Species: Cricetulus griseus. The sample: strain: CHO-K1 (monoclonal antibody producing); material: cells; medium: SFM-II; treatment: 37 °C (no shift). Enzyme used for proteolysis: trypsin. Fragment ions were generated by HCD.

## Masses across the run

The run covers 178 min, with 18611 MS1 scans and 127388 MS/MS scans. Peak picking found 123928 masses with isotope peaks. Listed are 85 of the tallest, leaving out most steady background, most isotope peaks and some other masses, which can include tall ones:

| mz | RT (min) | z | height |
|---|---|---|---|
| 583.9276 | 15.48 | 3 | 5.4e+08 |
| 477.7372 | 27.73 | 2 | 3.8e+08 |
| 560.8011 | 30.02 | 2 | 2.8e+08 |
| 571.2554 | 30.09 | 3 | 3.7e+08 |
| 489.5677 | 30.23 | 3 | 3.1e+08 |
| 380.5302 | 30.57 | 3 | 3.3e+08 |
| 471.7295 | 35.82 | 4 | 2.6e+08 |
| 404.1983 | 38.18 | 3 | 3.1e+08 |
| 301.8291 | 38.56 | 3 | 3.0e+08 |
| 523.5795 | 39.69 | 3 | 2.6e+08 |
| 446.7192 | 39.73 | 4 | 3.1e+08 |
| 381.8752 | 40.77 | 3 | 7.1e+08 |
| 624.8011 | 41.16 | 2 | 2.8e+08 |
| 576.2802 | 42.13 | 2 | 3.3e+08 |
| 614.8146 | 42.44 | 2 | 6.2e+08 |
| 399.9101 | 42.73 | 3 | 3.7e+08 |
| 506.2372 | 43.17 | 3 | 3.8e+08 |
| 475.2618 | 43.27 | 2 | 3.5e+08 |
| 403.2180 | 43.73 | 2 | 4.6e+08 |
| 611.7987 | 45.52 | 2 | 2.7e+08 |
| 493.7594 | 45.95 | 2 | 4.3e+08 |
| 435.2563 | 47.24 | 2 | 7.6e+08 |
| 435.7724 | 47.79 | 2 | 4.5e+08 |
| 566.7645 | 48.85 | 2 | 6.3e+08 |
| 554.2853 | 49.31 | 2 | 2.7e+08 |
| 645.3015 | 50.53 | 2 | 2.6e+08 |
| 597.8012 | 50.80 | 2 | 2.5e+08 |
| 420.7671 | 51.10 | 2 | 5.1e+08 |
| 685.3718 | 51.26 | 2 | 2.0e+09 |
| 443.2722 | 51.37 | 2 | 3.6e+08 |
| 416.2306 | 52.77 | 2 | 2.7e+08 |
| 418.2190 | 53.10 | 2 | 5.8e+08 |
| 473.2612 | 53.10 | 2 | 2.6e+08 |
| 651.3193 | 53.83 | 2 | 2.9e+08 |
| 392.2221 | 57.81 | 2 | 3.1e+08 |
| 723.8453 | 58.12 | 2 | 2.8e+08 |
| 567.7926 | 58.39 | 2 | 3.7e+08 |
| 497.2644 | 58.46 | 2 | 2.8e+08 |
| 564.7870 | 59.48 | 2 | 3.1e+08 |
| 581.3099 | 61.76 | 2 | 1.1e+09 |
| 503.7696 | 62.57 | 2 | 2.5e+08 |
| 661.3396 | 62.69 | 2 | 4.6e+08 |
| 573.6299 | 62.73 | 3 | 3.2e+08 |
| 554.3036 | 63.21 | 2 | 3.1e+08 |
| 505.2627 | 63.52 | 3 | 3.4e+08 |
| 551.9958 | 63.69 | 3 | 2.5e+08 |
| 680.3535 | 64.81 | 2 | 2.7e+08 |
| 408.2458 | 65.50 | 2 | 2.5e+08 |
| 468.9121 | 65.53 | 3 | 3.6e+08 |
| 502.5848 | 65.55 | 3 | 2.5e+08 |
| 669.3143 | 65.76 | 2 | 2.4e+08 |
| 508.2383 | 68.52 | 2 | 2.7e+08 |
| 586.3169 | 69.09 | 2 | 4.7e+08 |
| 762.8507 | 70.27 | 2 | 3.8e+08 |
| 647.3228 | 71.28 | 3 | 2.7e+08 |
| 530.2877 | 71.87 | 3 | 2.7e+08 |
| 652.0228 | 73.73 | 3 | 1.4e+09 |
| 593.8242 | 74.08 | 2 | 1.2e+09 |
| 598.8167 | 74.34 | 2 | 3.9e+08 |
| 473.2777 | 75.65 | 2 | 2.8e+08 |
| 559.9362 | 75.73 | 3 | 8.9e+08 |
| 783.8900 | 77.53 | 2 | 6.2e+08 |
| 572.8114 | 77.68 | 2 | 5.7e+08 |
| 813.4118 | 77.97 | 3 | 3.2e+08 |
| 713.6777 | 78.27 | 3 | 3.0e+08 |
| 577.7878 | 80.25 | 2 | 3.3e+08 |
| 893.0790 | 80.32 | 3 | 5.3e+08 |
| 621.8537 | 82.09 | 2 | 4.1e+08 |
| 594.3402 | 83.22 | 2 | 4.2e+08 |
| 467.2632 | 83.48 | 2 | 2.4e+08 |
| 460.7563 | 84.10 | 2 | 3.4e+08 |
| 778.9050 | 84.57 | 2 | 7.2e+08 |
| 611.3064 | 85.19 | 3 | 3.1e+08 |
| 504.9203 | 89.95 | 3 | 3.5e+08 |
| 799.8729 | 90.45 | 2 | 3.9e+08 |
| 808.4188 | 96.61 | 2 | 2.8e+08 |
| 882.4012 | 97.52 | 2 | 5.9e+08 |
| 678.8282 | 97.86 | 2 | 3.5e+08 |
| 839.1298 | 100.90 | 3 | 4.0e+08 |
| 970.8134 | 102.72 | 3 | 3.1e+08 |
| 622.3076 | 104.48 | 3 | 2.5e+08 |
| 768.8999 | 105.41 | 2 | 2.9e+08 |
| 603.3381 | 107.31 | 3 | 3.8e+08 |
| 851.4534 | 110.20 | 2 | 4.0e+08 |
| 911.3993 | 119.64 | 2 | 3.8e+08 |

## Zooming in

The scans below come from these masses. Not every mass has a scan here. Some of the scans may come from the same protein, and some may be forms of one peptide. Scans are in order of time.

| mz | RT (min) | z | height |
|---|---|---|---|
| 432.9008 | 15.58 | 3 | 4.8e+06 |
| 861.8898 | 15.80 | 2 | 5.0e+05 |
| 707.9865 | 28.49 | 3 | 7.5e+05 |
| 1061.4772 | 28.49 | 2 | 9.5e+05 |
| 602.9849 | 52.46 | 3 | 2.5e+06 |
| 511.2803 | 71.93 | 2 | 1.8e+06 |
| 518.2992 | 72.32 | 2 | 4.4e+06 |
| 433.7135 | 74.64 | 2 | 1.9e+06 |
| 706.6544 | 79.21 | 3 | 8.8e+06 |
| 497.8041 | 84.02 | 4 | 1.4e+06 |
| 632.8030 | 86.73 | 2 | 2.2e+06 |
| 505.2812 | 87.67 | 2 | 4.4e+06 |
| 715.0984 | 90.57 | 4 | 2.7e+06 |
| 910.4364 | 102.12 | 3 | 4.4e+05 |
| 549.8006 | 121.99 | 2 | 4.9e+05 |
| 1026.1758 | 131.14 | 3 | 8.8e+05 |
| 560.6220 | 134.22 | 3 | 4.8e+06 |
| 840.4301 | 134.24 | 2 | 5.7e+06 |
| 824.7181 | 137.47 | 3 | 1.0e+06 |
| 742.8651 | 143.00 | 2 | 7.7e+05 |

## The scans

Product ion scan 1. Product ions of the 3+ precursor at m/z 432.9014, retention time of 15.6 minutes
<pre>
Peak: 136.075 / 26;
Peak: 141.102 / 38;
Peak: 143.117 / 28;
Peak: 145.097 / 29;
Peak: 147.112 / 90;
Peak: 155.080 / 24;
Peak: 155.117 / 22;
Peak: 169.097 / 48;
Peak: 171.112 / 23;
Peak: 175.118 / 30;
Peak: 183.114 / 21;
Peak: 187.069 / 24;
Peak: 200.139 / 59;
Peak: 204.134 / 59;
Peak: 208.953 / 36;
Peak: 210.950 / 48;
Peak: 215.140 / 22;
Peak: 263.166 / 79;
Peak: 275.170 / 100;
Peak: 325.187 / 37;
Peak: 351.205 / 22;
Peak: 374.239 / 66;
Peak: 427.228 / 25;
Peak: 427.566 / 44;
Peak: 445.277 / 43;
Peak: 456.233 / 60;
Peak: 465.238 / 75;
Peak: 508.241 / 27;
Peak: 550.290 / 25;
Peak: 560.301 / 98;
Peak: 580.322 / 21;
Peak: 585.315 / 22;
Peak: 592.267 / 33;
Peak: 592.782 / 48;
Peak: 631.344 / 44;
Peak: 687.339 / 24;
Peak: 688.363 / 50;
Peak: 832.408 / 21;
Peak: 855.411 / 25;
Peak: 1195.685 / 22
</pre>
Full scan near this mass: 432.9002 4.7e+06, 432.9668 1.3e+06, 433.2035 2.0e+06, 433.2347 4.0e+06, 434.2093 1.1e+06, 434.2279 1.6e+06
Best candidate: AKPAPGSGADAVAGK
Confidence: almost certain
Lower-ranked matches: none
Protein: U3 small nucleolar RNA-interacting protein 2 (Rrp9, G3H897)
Explained peaks: [(147.112, "y1"), (204.134, "y2"), (275.170, "y3"), (374.239, "y4"), (445.277, "y5"), (560.301, "y6"), (631.344, "y7"), (688.363, "y8"), (832.408, "y10"), (465.238, "y11^2"), (200.139, "b2"), (456.233, "y11-18^2"), (183.114, "b2-17"), (351.205, "b4-17"), (427.228, "parent-17^3"), (141.102, "internal PA-28"), (143.117, "internal AV-28"), (155.080, "internal PG"), (169.097, "internal PA"), (171.112, "internal AV"), (187.069, "internal AD")]

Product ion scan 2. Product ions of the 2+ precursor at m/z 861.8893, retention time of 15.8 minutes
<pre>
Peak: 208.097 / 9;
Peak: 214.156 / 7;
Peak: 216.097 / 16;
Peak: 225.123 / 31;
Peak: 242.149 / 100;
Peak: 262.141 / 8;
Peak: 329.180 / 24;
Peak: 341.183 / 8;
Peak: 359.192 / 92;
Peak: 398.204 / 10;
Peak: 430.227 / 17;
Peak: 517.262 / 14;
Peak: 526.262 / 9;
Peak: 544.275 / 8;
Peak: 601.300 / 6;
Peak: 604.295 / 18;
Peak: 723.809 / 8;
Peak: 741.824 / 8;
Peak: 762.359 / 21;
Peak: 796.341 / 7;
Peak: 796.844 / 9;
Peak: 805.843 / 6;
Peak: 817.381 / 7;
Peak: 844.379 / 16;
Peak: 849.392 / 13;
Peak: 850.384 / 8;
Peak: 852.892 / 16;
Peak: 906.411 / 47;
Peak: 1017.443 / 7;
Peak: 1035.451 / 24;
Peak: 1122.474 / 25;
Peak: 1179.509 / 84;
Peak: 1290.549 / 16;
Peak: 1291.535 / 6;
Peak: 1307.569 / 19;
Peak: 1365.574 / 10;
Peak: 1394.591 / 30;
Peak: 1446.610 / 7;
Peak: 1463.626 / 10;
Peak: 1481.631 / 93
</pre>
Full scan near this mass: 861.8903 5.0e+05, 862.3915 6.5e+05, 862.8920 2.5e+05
Best candidate: LQSSQGSEGSGTSSAPDK
Confidence: almost certain
Lower-ranked matches: none
Protein: Small ribosomal subunit protein uS2m (Mrps2, A0A9J7JMF0)
Explained peaks: [(262.141, "y2"), (359.192, "y3"), (430.227, "y4"), (517.262, "y5"), (604.295, "y6"), (762.359, "y8"), (849.392, "y9"), (906.411, "y10"), (1035.451, "y11"), (1122.474, "y12"), (1179.509, "y13"), (1307.569, "y14"), (1394.591, "y15"), (1481.631, "y16"), (242.149, "b2"), (329.180, "b3"), (544.275, "b5"), (601.300, "b6"), (817.381, "b8"), (341.183, "y3-18"), (1017.443, "y11-18"), (1290.549, "y14-17"), (1463.626, "y16-18"), (796.341, "y17-18^2"), (796.844, "y17-17^2"), (225.123, "b2-17"), (398.204, "b4-18"), (526.262, "b5-18"), (214.156, "a2"), (852.892, "parent-18^2"), (216.097, "internal QS")]

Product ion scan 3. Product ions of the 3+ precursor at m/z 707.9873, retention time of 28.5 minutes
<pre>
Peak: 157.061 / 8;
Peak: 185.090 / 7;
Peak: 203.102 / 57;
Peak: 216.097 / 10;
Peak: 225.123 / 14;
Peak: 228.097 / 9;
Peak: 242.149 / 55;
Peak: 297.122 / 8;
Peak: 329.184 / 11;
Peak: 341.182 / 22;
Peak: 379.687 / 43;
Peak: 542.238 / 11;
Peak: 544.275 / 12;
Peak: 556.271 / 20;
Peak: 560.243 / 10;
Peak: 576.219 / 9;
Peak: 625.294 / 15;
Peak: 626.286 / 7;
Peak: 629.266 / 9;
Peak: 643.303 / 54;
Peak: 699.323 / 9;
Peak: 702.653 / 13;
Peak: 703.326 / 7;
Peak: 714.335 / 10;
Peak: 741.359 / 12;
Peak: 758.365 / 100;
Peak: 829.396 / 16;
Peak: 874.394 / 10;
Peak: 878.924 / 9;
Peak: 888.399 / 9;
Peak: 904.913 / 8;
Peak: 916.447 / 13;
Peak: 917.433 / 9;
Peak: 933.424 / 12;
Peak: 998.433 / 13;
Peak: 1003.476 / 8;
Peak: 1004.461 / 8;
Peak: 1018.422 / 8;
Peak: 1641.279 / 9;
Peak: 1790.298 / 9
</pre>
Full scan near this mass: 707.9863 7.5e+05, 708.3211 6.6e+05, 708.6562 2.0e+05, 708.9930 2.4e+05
Relative to scan 2, the neutral mass is about 399.18 Da heavier. The peaks in common include that scan's b2, b3 and b5. Shifted by that mass: that scan's y3 to 758.365 (y7 here), y4 to 829.396 (y8 here), y5 to 916.447 (y9 here), y6 to 1003.476 (y10 here).
Best candidate: LQSSQGSEGSGTSSAPDKSQSP
Confidence: highly likely
Lower-ranked matches: none
Protein: Small ribosomal subunit protein uS2m (Mrps2, A0A9J7JMF0)
Explained peaks: [(203.102, "y2"), (758.365, "y7"), (379.687, "y7^2"), (829.396, "y8"), (916.447, "y9"), (1003.476, "y10"), (242.149, "b2"), (329.184, "b3"), (544.275, "b5"), (874.394, "b9"), (185.090, "y2-18"), (643.303, "y6-18"), (888.399, "y19-18^2"), (225.123, "b2-17"), (216.097, "internal QS"), (341.182, "internal PDK"), (556.271, "internal PDKSQ")]

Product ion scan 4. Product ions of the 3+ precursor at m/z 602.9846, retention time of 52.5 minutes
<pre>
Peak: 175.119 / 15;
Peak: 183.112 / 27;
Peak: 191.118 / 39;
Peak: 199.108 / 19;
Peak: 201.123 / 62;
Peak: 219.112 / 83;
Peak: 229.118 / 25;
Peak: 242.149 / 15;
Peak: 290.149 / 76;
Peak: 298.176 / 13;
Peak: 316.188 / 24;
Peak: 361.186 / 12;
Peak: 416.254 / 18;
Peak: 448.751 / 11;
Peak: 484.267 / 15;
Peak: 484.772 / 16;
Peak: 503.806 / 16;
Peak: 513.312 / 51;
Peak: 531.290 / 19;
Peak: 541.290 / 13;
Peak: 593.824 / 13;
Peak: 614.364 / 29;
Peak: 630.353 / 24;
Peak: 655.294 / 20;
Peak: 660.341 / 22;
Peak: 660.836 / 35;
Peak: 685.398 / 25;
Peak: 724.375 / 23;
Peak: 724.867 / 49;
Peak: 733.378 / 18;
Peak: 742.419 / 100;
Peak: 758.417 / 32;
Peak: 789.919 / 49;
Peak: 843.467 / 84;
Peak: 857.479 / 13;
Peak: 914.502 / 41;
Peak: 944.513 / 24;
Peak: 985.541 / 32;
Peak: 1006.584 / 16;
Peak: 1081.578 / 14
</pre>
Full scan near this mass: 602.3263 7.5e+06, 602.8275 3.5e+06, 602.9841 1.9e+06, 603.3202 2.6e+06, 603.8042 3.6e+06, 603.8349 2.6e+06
Best candidate: EVLQQQHSVQVDQLR
Confidence: almost certain
Lower-ranked matches: none
Protein: NF-kappa-B essential modulator (H671_xg20765, A0A061HX16)
Explained peaks: [(175.119, "y1"), (416.254, "y3"), (531.290, "y4"), (630.353, "y5"), (758.417, "y6"), (857.479, "y7"), (944.513, "y8"), (1081.578, "y9"), (541.290, "y9^2"), (733.378, "y12^2"), (789.919, "y13^2"), (229.118, "b2"), (660.341, "y11-18^2"), (660.836, "y11-17^2"), (724.375, "y12-18^2"), (724.867, "y12-17^2"), (201.123, "a2")]
Looks chimeric with: FAAATGATPIAGR/2 at m/z 602.33, with b2 219.112, b3 290.149, b4 361.186, y5 513.312, y6 614.364, y7 685.398, y8 742.419, y9 843.467, y10 914.502, y11 985.541

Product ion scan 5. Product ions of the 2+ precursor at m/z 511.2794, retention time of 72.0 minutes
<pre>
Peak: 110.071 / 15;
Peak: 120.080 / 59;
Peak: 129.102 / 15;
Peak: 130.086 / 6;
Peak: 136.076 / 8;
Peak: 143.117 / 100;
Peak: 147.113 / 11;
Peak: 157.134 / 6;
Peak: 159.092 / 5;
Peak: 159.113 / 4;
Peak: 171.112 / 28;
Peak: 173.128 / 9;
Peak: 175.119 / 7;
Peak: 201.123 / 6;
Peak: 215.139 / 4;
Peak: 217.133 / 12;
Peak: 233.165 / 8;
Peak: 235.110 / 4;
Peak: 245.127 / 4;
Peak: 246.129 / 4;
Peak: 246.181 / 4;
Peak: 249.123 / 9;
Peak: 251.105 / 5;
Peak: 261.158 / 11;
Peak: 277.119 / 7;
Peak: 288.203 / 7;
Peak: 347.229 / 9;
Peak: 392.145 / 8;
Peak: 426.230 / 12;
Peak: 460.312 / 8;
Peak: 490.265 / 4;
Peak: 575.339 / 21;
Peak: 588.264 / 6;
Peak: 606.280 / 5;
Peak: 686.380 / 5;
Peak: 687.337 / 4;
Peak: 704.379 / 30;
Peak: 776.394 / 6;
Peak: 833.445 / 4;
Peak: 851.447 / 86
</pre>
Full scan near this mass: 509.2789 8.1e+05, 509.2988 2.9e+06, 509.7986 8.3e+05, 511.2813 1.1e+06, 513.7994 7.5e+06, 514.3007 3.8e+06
Best candidate: AVFEDLTVK
Confidence: almost certain
Lower-ranked matches: none
Protein: Trifunctional enzyme subunit alpha, mitochondrial (Hadha, G3GXQ3)
Explained peaks: [(147.113, "y1"), (246.181, "y2"), (347.229, "y3"), (460.312, "y4"), (575.339, "y5"), (704.379, "y6"), (851.447, "y7"), (426.230, "y7^2"), (171.112, "b2"), (129.102, "y1-18"), (130.086, "y1-17"), (686.380, "y6-18"), (833.445, "y7-18"), (143.117, "a2"), (173.128, "internal TV-28"), (201.123, "internal TV"), (215.139, "internal LT"), (249.123, "internal FE-28"), (277.119, "internal FE"), (392.145, "internal FED"), (120.080, "immonium F")]

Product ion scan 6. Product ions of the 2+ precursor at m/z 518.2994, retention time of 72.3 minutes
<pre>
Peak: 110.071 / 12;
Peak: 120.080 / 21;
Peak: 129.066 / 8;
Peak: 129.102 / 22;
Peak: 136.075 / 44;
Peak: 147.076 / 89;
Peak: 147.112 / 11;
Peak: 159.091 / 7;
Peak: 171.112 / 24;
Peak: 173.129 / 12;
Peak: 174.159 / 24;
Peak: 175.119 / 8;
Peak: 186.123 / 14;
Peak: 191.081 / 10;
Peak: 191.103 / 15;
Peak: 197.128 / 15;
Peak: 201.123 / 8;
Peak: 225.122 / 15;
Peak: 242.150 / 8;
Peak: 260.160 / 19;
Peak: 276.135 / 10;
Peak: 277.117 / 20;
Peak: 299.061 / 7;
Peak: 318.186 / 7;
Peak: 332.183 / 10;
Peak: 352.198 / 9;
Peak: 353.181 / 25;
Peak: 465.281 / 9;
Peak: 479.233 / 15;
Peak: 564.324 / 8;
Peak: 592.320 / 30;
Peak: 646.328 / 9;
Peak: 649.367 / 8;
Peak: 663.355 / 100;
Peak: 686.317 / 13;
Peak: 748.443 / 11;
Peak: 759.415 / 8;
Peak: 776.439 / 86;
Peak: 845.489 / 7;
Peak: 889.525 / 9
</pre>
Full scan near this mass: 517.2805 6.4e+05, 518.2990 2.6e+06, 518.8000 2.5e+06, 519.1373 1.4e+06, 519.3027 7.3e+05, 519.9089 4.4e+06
Best candidate: NVQHLAILGA
Confidence: almost certain
Lower-ranked matches: none
Protein: Trifunctional enzyme subunit alpha, mitochondrial (Hadha, G3GXQ3)
Explained peaks: [(147.076, "y2"), (260.160, "y3"), (479.233, "b4"), (592.320, "b5"), (663.355, "b6"), (332.183, "b6^2"), (776.439, "b7"), (889.525, "b8"), (129.066, "y2-18"), (242.150, "y3-18"), (646.328, "b6-17"), (759.415, "b7-17"), (186.123, "a2"), (564.324, "a5"), (748.443, "a7"), (171.112, "internal LG"), (110.071, "immonium H")]

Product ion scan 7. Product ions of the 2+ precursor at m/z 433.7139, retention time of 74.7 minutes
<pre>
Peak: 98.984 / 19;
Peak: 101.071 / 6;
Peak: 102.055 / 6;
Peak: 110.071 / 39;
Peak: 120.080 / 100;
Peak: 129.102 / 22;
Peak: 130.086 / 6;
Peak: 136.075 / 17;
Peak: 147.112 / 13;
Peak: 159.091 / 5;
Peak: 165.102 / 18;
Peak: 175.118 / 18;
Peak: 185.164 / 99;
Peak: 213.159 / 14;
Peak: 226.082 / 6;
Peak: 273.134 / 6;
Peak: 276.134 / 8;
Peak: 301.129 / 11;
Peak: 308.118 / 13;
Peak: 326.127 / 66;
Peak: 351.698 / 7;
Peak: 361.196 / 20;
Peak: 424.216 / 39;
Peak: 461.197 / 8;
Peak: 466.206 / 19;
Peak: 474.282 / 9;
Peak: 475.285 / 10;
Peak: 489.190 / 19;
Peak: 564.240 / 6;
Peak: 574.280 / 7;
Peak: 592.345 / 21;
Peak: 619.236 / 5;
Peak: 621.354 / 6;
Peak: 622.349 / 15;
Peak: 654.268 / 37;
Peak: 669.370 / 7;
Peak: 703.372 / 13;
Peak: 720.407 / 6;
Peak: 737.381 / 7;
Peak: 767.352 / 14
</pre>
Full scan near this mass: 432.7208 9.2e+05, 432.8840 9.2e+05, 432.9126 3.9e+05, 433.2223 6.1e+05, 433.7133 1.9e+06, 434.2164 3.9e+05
Best candidate: none found

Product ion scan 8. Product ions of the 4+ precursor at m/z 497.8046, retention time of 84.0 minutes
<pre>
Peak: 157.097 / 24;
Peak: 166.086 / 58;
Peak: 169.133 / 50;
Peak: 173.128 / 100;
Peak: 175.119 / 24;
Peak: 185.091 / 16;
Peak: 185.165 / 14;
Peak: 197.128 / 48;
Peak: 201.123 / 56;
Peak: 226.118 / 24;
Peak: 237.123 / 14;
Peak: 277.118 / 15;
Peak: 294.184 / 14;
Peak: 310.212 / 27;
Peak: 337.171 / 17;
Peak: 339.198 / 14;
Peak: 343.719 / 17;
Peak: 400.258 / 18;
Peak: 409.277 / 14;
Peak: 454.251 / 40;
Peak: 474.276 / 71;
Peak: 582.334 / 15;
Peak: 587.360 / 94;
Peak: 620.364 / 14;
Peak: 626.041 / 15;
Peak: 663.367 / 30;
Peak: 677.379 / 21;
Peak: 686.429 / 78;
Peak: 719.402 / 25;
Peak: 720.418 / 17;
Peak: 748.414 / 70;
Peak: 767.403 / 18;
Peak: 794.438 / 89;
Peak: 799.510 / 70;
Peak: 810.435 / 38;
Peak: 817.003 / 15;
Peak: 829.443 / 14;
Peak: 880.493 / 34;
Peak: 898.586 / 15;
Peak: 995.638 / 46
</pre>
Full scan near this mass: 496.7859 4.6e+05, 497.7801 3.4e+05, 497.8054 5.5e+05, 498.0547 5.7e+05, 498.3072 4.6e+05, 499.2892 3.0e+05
Best candidate: LDKPQLQGIPVLVLGNKR
Confidence: almost certain
Lower-ranked matches: none
Protein: ADP-ribosylation factor-like 8A (Arl8a, A0A8C2MPJ0)
Explained peaks: [(175.119, "y1"), (474.276, "y4"), (587.360, "y5"), (294.184, "y5^2"), (686.429, "y6"), (343.719, "y6^2"), (799.510, "y7"), (400.258, "y7^2"), (898.586, "y8"), (995.638, "y9"), (582.334, "b5"), (880.493, "b8"), (339.198, "b3-18"), (201.123, "a2"), (169.133, "internal PV-28"), (197.128, "internal PV"), (226.118, "internal PQ"), (310.212, "internal IPV"), (409.277, "internal PVLV")]

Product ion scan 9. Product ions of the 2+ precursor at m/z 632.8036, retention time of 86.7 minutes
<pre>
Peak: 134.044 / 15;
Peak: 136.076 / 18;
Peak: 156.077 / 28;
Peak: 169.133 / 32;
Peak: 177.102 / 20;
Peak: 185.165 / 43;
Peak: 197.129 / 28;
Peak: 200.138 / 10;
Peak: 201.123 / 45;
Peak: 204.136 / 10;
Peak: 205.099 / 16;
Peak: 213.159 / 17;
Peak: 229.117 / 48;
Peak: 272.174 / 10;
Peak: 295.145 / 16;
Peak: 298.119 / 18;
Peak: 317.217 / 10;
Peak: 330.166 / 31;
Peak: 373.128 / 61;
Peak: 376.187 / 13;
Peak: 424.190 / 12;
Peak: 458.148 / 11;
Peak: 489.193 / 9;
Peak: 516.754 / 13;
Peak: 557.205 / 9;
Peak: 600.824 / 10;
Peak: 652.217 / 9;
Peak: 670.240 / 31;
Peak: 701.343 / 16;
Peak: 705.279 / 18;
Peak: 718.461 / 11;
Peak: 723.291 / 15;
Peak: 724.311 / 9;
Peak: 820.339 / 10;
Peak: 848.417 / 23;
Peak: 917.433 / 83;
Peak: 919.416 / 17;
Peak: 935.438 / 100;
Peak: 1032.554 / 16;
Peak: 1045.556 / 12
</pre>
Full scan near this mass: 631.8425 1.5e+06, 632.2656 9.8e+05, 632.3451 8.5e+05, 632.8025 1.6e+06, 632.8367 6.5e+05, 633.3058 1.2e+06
Best candidate: VIGMHYFSPVD
Confidence: almost certain
Lower-ranked matches: none
Protein: Trifunctional enzyme subunit alpha, mitochondrial (Hadha, G3GXQ3)
Explained peaks: [(134.044, "y1"), (330.166, "y3"), (213.159, "b2"), (701.343, "b6"), (848.417, "b7"), (935.438, "b8"), (516.754, "b9^2"), (917.433, "b8-18"), (185.165, "a2"), (489.193, "internal GMHY"), (136.076, "immonium Y")]

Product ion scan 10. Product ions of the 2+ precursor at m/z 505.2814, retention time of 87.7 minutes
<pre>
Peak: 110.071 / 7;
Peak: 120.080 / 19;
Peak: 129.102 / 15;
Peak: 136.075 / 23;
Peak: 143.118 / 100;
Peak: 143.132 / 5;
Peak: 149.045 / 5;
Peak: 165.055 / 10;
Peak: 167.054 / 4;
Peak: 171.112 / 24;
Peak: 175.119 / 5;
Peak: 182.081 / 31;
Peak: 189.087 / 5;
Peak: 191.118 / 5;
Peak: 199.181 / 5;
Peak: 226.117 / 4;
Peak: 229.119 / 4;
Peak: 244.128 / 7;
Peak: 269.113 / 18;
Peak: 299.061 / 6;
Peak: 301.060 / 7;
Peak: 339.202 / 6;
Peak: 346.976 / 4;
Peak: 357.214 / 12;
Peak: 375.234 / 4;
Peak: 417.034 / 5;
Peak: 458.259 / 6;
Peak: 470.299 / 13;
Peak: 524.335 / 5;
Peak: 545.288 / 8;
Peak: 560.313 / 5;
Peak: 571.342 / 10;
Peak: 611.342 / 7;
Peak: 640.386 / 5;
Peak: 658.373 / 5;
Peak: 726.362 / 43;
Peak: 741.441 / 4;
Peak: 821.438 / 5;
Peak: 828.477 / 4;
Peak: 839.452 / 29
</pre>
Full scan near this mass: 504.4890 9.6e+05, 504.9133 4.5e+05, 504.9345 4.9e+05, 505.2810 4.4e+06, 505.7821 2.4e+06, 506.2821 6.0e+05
Best candidate: GLIDKLTSY
Confidence: almost certain
Lower-ranked matches: none
Protein: Trifunctional enzyme subunit alpha, mitochondrial (Hadha, G3GXQ3)
Explained peaks: [(182.081, "y1"), (269.113, "y2"), (611.342, "y5"), (726.362, "y6"), (839.452, "y7"), (171.112, "b2"), (741.441, "b7"), (828.477, "b8"), (821.438, "y7-18"), (143.118, "a2"), (189.087, "internal TS"), (229.119, "internal ID"), (244.128, "internal DK"), (357.214, "internal IDK"), (458.259, "internal DKLT"), (470.299, "internal LIDK"), (136.075, "immonium Y")]

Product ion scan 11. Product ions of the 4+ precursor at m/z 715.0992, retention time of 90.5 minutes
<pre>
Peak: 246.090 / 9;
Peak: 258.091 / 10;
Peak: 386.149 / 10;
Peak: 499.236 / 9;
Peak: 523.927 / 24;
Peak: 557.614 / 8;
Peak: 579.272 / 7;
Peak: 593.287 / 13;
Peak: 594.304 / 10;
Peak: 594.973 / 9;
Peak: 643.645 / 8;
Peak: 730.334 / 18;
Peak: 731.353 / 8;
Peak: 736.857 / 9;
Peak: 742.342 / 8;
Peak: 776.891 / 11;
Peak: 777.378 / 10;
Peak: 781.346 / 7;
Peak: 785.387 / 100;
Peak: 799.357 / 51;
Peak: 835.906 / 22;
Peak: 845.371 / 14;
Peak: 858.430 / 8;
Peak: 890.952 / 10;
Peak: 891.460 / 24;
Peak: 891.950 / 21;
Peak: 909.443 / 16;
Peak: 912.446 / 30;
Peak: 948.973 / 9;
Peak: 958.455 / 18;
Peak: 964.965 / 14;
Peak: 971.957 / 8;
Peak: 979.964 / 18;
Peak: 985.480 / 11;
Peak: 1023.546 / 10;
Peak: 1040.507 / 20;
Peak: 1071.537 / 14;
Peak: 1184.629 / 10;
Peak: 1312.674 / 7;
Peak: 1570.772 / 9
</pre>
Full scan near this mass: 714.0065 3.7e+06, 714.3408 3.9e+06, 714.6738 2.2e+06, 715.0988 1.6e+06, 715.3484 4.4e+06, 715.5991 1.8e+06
Best candidate: KYESAYGIQFTPC[Carbamidomethyl]QLLLDHANSSSK
Confidence: almost certain
Lower-ranked matches: none
Protein: Trifunctional enzyme subunit alpha, mitochondrial (Hadha, G3GXQ3)
Explained peaks: [(593.287, "y6"), (730.334, "y7"), (845.371, "y8"), (958.455, "y9"), (1071.537, "y10"), (1184.629, "y11"), (1312.674, "y12"), (736.857, "y13^2"), (785.387, "y14^2"), (523.927, "y14^3"), (835.906, "y15^2"), (557.614, "y15^3"), (909.443, "y16^2"), (579.272, "b5"), (742.342, "b6"), (799.357, "b7"), (912.446, "b8"), (1040.507, "b9"), (964.965, "y17-17^2"), (781.346, "b7-18"), (258.091, "internal PC[Carbamidomethyl]"), (386.149, "internal PC[Carbamidomethyl]Q")]

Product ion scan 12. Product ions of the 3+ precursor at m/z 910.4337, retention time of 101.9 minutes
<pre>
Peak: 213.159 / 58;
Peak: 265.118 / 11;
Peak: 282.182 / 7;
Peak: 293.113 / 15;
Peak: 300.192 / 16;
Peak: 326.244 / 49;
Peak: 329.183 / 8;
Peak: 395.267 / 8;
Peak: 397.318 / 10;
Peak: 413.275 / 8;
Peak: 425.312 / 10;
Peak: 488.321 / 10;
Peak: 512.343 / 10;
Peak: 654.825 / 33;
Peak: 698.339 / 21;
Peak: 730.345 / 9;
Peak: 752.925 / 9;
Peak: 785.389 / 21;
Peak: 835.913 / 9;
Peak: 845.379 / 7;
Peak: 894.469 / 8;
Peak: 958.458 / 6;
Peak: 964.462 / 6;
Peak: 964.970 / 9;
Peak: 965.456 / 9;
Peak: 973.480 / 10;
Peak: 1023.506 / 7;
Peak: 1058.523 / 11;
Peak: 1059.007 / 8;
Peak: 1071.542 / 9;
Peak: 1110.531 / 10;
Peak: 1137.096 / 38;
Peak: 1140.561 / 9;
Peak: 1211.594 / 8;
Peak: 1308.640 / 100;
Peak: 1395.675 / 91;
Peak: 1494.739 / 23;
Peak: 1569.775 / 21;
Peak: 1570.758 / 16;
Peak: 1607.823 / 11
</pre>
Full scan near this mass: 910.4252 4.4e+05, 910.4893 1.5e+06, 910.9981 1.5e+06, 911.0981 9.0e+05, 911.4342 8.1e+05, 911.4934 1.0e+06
Against scan 11, the neutral mass is about 128.09 Da lighter. The peaks in common include scan 11's y7, y8, y9, y10, y14^2 and y15^2.
Best candidate: YESAYGIQFTPC[Carbamidomethyl]QLLLDHANSSSK
Confidence: highly likely
Lower-ranked matches: none
Protein: Trifunctional enzyme subunit alpha, mitochondrial (Hadha, G3GXQ3)
Explained peaks: [(730.345, "y7"), (845.379, "y8"), (958.458, "y9"), (1071.542, "y10"), (1569.775, "y14"), (785.389, "y14^2"), (835.913, "y15^2"), (973.480, "y17^2"), (1058.523, "y19^2"), (293.113, "b2"), (964.462, "y17-18^2"), (964.970, "y17-17^2"), (265.118, "a2")]

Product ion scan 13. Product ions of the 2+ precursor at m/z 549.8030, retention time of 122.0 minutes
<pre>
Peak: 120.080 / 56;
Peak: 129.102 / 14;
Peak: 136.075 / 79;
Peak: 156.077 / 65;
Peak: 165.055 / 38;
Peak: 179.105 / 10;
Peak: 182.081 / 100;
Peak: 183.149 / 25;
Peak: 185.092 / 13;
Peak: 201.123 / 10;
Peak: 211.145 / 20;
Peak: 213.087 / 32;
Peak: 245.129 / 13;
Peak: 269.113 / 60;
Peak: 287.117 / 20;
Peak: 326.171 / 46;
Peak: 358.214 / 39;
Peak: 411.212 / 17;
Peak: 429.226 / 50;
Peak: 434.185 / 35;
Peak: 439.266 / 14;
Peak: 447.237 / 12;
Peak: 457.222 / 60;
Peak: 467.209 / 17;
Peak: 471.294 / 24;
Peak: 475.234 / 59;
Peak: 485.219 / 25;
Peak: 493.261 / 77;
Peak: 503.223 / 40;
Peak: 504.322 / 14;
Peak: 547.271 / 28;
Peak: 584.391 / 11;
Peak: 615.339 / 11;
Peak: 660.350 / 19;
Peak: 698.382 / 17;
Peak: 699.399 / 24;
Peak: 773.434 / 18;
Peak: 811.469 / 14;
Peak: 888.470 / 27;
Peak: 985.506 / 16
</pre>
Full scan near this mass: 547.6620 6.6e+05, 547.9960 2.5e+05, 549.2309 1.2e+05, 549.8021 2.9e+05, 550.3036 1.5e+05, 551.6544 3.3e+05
Best candidate: LPDLIIFMH
Confidence: almost certain
Lower-ranked matches: none
Protein: Small ribosomal subunit protein uS2m (Mrps2, A0A9J7JMF0)
Explained peaks: [(156.077, "y1"), (287.117, "y2"), (434.185, "y3"), (547.271, "y4"), (660.350, "y5"), (773.434, "y6"), (888.470, "y7"), (985.506, "y8"), (493.261, "y8^2"), (211.145, "b2"), (326.171, "b3"), (183.149, "a2"), (120.080, "immonium F")]

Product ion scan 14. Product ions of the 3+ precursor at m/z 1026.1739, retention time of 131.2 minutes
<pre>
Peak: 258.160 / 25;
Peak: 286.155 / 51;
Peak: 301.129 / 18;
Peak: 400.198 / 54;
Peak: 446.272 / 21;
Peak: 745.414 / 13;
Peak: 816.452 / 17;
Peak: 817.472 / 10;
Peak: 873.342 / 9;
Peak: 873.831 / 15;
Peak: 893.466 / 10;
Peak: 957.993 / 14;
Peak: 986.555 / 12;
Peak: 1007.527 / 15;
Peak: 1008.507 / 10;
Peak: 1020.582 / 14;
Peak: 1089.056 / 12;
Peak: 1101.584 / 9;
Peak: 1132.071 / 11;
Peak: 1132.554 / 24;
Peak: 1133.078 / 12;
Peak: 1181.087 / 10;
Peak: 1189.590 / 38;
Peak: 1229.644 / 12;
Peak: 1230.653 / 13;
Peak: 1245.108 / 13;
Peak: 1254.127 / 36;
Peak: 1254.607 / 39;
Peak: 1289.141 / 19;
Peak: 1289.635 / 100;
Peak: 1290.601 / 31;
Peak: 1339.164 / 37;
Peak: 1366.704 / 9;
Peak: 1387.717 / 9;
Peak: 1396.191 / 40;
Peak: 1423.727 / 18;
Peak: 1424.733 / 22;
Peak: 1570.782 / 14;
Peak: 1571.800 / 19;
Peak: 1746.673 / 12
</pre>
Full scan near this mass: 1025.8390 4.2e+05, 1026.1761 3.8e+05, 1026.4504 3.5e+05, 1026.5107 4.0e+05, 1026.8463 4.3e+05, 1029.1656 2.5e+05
Best candidate: VWNVAENSYVETLFGHQ[Deamidated]DAVAALDALSR
Confidence: more likely than not
Lower-ranked matches: none
Protein: U3 small nucleolar RNA-interacting protein 2 (Rrp9, G3H897), if the peptide is right
Explained peaks: [(446.272, "y4"), (745.414, "y7"), (816.452, "y8"), (986.555, "y10"), (1101.584, "y11"), (1230.653, "y12"), (1424.733, "y14"), (1571.800, "y15"), (893.466, "y17^2"), (957.993, "y18^2"), (1007.527, "y19^2"), (1089.056, "y20^2"), (1132.554, "y21^2"), (1189.590, "y22^2"), (1254.127, "y23^2"), (1289.635, "y24^2"), (1339.164, "y25^2"), (1396.191, "y26^2"), (286.155, "b2"), (400.198, "b3"), (1181.087, "y22-17^2"), (1245.108, "y23-18^2"), (258.160, "a2"), (301.129, "internal WN")]

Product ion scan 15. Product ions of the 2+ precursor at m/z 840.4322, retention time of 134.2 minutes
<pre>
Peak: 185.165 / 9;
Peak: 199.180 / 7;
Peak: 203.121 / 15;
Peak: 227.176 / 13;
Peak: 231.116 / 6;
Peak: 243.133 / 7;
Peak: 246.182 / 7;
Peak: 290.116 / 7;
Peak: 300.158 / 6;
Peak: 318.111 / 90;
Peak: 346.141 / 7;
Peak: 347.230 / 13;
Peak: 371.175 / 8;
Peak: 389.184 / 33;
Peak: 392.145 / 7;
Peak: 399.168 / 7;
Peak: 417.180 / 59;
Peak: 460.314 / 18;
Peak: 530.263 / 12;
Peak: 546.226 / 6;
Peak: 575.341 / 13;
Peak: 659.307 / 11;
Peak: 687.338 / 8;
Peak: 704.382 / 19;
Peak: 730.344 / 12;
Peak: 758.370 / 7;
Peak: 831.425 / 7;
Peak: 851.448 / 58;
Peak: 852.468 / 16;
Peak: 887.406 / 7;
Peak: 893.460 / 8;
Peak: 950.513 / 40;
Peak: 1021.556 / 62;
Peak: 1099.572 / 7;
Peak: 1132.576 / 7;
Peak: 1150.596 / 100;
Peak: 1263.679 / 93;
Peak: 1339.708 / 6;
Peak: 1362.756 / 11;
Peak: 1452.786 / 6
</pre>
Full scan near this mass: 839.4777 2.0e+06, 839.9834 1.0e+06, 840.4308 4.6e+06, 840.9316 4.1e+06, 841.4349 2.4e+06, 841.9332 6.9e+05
Against scan 5, the neutral mass is about 658.31 Da heavier. Shared peaks include scan 5's y2, y3, y4, y5, y6 and y7.
Best candidate: ADMVIEAVFEDLTVK
Confidence: almost certain
Lower-ranked matches: none
Protein: Trifunctional enzyme subunit alpha, mitochondrial (Hadha, G3GXQ3)
Explained peaks: [(246.182, "y2"), (347.230, "y3"), (460.314, "y4"), (575.341, "y5"), (704.382, "y6"), (851.448, "y7"), (950.513, "y8"), (1021.556, "y9"), (1150.596, "y10"), (1263.679, "y11"), (1362.756, "y12"), (318.111, "b3"), (417.180, "b4"), (530.263, "b5"), (659.307, "b6"), (730.344, "b7"), (1132.576, "y10-18"), (399.168, "b4-18"), (290.116, "a3"), (389.184, "a4"), (831.425, "parent-18^2"), (203.121, "internal MV-28"), (231.116, "internal MV"), (243.133, "internal IE"), (300.158, "internal EAV"), (346.141, "internal DMV"), (392.145, "internal FED")]

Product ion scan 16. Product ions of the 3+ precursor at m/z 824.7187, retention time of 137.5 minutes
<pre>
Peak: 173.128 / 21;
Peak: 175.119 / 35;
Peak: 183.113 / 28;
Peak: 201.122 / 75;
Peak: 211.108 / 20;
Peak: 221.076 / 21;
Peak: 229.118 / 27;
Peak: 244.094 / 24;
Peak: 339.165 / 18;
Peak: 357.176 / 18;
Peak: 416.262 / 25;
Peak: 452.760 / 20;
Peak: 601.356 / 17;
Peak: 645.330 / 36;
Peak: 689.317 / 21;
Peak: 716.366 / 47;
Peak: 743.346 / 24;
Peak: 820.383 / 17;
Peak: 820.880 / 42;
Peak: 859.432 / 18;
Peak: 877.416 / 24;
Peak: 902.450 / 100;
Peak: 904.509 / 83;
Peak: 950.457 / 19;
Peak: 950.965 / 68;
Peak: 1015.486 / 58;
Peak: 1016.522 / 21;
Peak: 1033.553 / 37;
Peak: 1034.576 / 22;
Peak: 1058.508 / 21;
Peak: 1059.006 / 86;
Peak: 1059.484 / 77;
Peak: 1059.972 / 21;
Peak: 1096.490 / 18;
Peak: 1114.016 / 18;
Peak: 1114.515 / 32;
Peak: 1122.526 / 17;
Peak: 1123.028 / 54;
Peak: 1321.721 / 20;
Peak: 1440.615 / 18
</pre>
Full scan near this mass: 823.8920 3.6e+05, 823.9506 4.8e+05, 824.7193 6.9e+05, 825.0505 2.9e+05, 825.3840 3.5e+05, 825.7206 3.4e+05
Best candidate: EVQSEFIEVMNEIWANDQIR + a sodium ion in place of a proton (+21.982 Da) (site open)
Confidence: about even
Lower-ranked matches: none
Protein: Trifunctional enzyme subunit alpha, mitochondrial (Hadha, G3GXQ3), if the peptide is right
Explained peaks: [(175.119, "y1"), (416.262, "y3"), (645.330, "y5"), (716.366, "y6"), (902.450, "y7"), (820.383, "y13^2"), (950.457, "y15^2"), (1122.526, "y18^2"), (229.118, "b2"), (357.176, "b3"), (1114.016, "y18-17^2"), (211.108, "b2-18"), (339.165, "b3-18"), (1440.615, "b12-17"), (201.122, "a2"), (1114.515, "y18-17^2+i")]

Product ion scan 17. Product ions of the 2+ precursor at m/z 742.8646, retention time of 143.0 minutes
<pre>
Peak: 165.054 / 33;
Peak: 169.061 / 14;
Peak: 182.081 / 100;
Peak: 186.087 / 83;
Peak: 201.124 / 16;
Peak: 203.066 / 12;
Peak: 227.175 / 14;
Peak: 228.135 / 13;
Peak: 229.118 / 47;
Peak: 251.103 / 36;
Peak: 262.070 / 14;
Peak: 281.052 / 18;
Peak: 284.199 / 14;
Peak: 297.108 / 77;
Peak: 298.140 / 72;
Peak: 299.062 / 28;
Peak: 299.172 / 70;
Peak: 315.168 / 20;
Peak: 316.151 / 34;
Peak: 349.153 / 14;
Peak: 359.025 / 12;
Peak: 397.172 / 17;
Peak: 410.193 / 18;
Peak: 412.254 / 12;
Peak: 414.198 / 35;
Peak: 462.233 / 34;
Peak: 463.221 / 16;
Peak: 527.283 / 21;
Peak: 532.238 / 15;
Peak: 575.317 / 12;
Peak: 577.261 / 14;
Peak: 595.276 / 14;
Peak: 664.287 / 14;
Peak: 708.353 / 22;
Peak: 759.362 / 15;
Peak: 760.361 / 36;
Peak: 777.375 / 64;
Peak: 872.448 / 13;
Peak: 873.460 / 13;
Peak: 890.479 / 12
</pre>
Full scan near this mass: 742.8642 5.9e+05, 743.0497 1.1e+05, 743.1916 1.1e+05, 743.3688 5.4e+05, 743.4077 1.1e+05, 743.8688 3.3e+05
Best candidate: DSIFSNLIGQLDY
Confidence: almost certain
Lower-ranked matches: none
Protein: Trifunctional enzyme subunit alpha, mitochondrial (Hadha, G3GXQ3)
Explained peaks: [(182.081, "y1"), (297.108, "y2"), (410.193, "y3"), (595.276, "y5"), (708.353, "y6"), (203.066, "b2"), (316.151, "b3"), (463.221, "b4"), (664.287, "b6"), (777.375, "b7"), (890.479, "b8"), (577.261, "y5-18"), (298.140, "b3-18"), (532.238, "b5-18"), (759.362, "b7-18"), (760.361, "b7-17"), (872.448, "b8-18"), (186.087, "internal GQ"), (201.124, "internal SI"), (227.175, "internal LI"), (228.135, "internal NL"), (229.118, "internal LD"), (284.199, "internal LIG"), (299.172, "internal IGQ"), (315.168, "internal SNL"), (349.153, "internal FSN"), (412.254, "internal LIGQ"), (414.198, "internal GQLD"), (462.233, "internal IFSN")]

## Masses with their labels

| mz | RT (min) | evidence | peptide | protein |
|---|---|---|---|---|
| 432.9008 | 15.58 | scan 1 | AKPAPGSGADAVAGK | Rrp9 |
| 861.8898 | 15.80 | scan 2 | LQSSQGSEGSGTSSAPDK | Mrps2 |
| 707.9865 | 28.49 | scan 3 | LQSSQGSEGSGTSSAPDKSQSP | Mrps2 |
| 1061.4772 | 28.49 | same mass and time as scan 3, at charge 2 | LQSSQGSEGSGTSSAPDKSQSP | Mrps2 |
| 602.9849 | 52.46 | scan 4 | EVLQQQHSVQVDQLR | NF-kappa-B essential modulator (A0A061HX16) |
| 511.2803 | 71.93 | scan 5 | AVFEDLTVK | Hadha |
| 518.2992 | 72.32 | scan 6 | NVQHLAILGA | Hadha |
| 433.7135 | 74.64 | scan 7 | no label | - |
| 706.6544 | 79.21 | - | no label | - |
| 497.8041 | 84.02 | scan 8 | LDKPQLQGIPVLVLGNKR | Arl8a |
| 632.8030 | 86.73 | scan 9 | VIGMHYFSPVD | Hadha |
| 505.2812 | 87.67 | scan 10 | GLIDKLTSY | Hadha |
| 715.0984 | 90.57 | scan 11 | KYESAYGIQFTPC[Carbamidomethyl]QLLLDHANSSSK | Hadha |
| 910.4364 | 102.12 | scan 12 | YESAYGIQFTPC[Carbamidomethyl]QLLLDHANSSSK | Hadha |
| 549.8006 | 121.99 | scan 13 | LPDLIIFMH | Mrps2 |
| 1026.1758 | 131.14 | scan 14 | VWNVAENSYVETLFGHQ[Deamidated]DAVAALDALSR (uncertain) | Rrp9, if the peptide is right |
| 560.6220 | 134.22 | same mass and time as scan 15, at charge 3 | ADMVIEAVFEDLTVK | Hadha |
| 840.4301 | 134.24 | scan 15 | ADMVIEAVFEDLTVK | Hadha |
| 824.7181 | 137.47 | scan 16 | EVQSEFIEVMNEIWANDQIR plus a sodium ion in place of a proton (+21.982 Da), site not determined (only a guess) | Hadha, if the peptide is right |
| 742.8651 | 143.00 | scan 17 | DSIFSNLIGQLDY | Hadha |

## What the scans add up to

- Scans 2, 3 and 13: 3 peptides of Small ribosomal subunit protein uS2m (Mrps2, A0A9J7JMF0). These scans cover residues 196-204 and 280-301 of its 301 residues.
- Scans 5, 6, 9, 10, 11, 12, 15 and 17: 8 peptides of Trifunctional enzyme subunit alpha, mitochondrial (Hadha, G3GXQ3). These scans cover residues 263-271, 360-369, 423-435, 441-455, 494-504 and 735-759 of its 763 residues. Scan 16 may belong here too.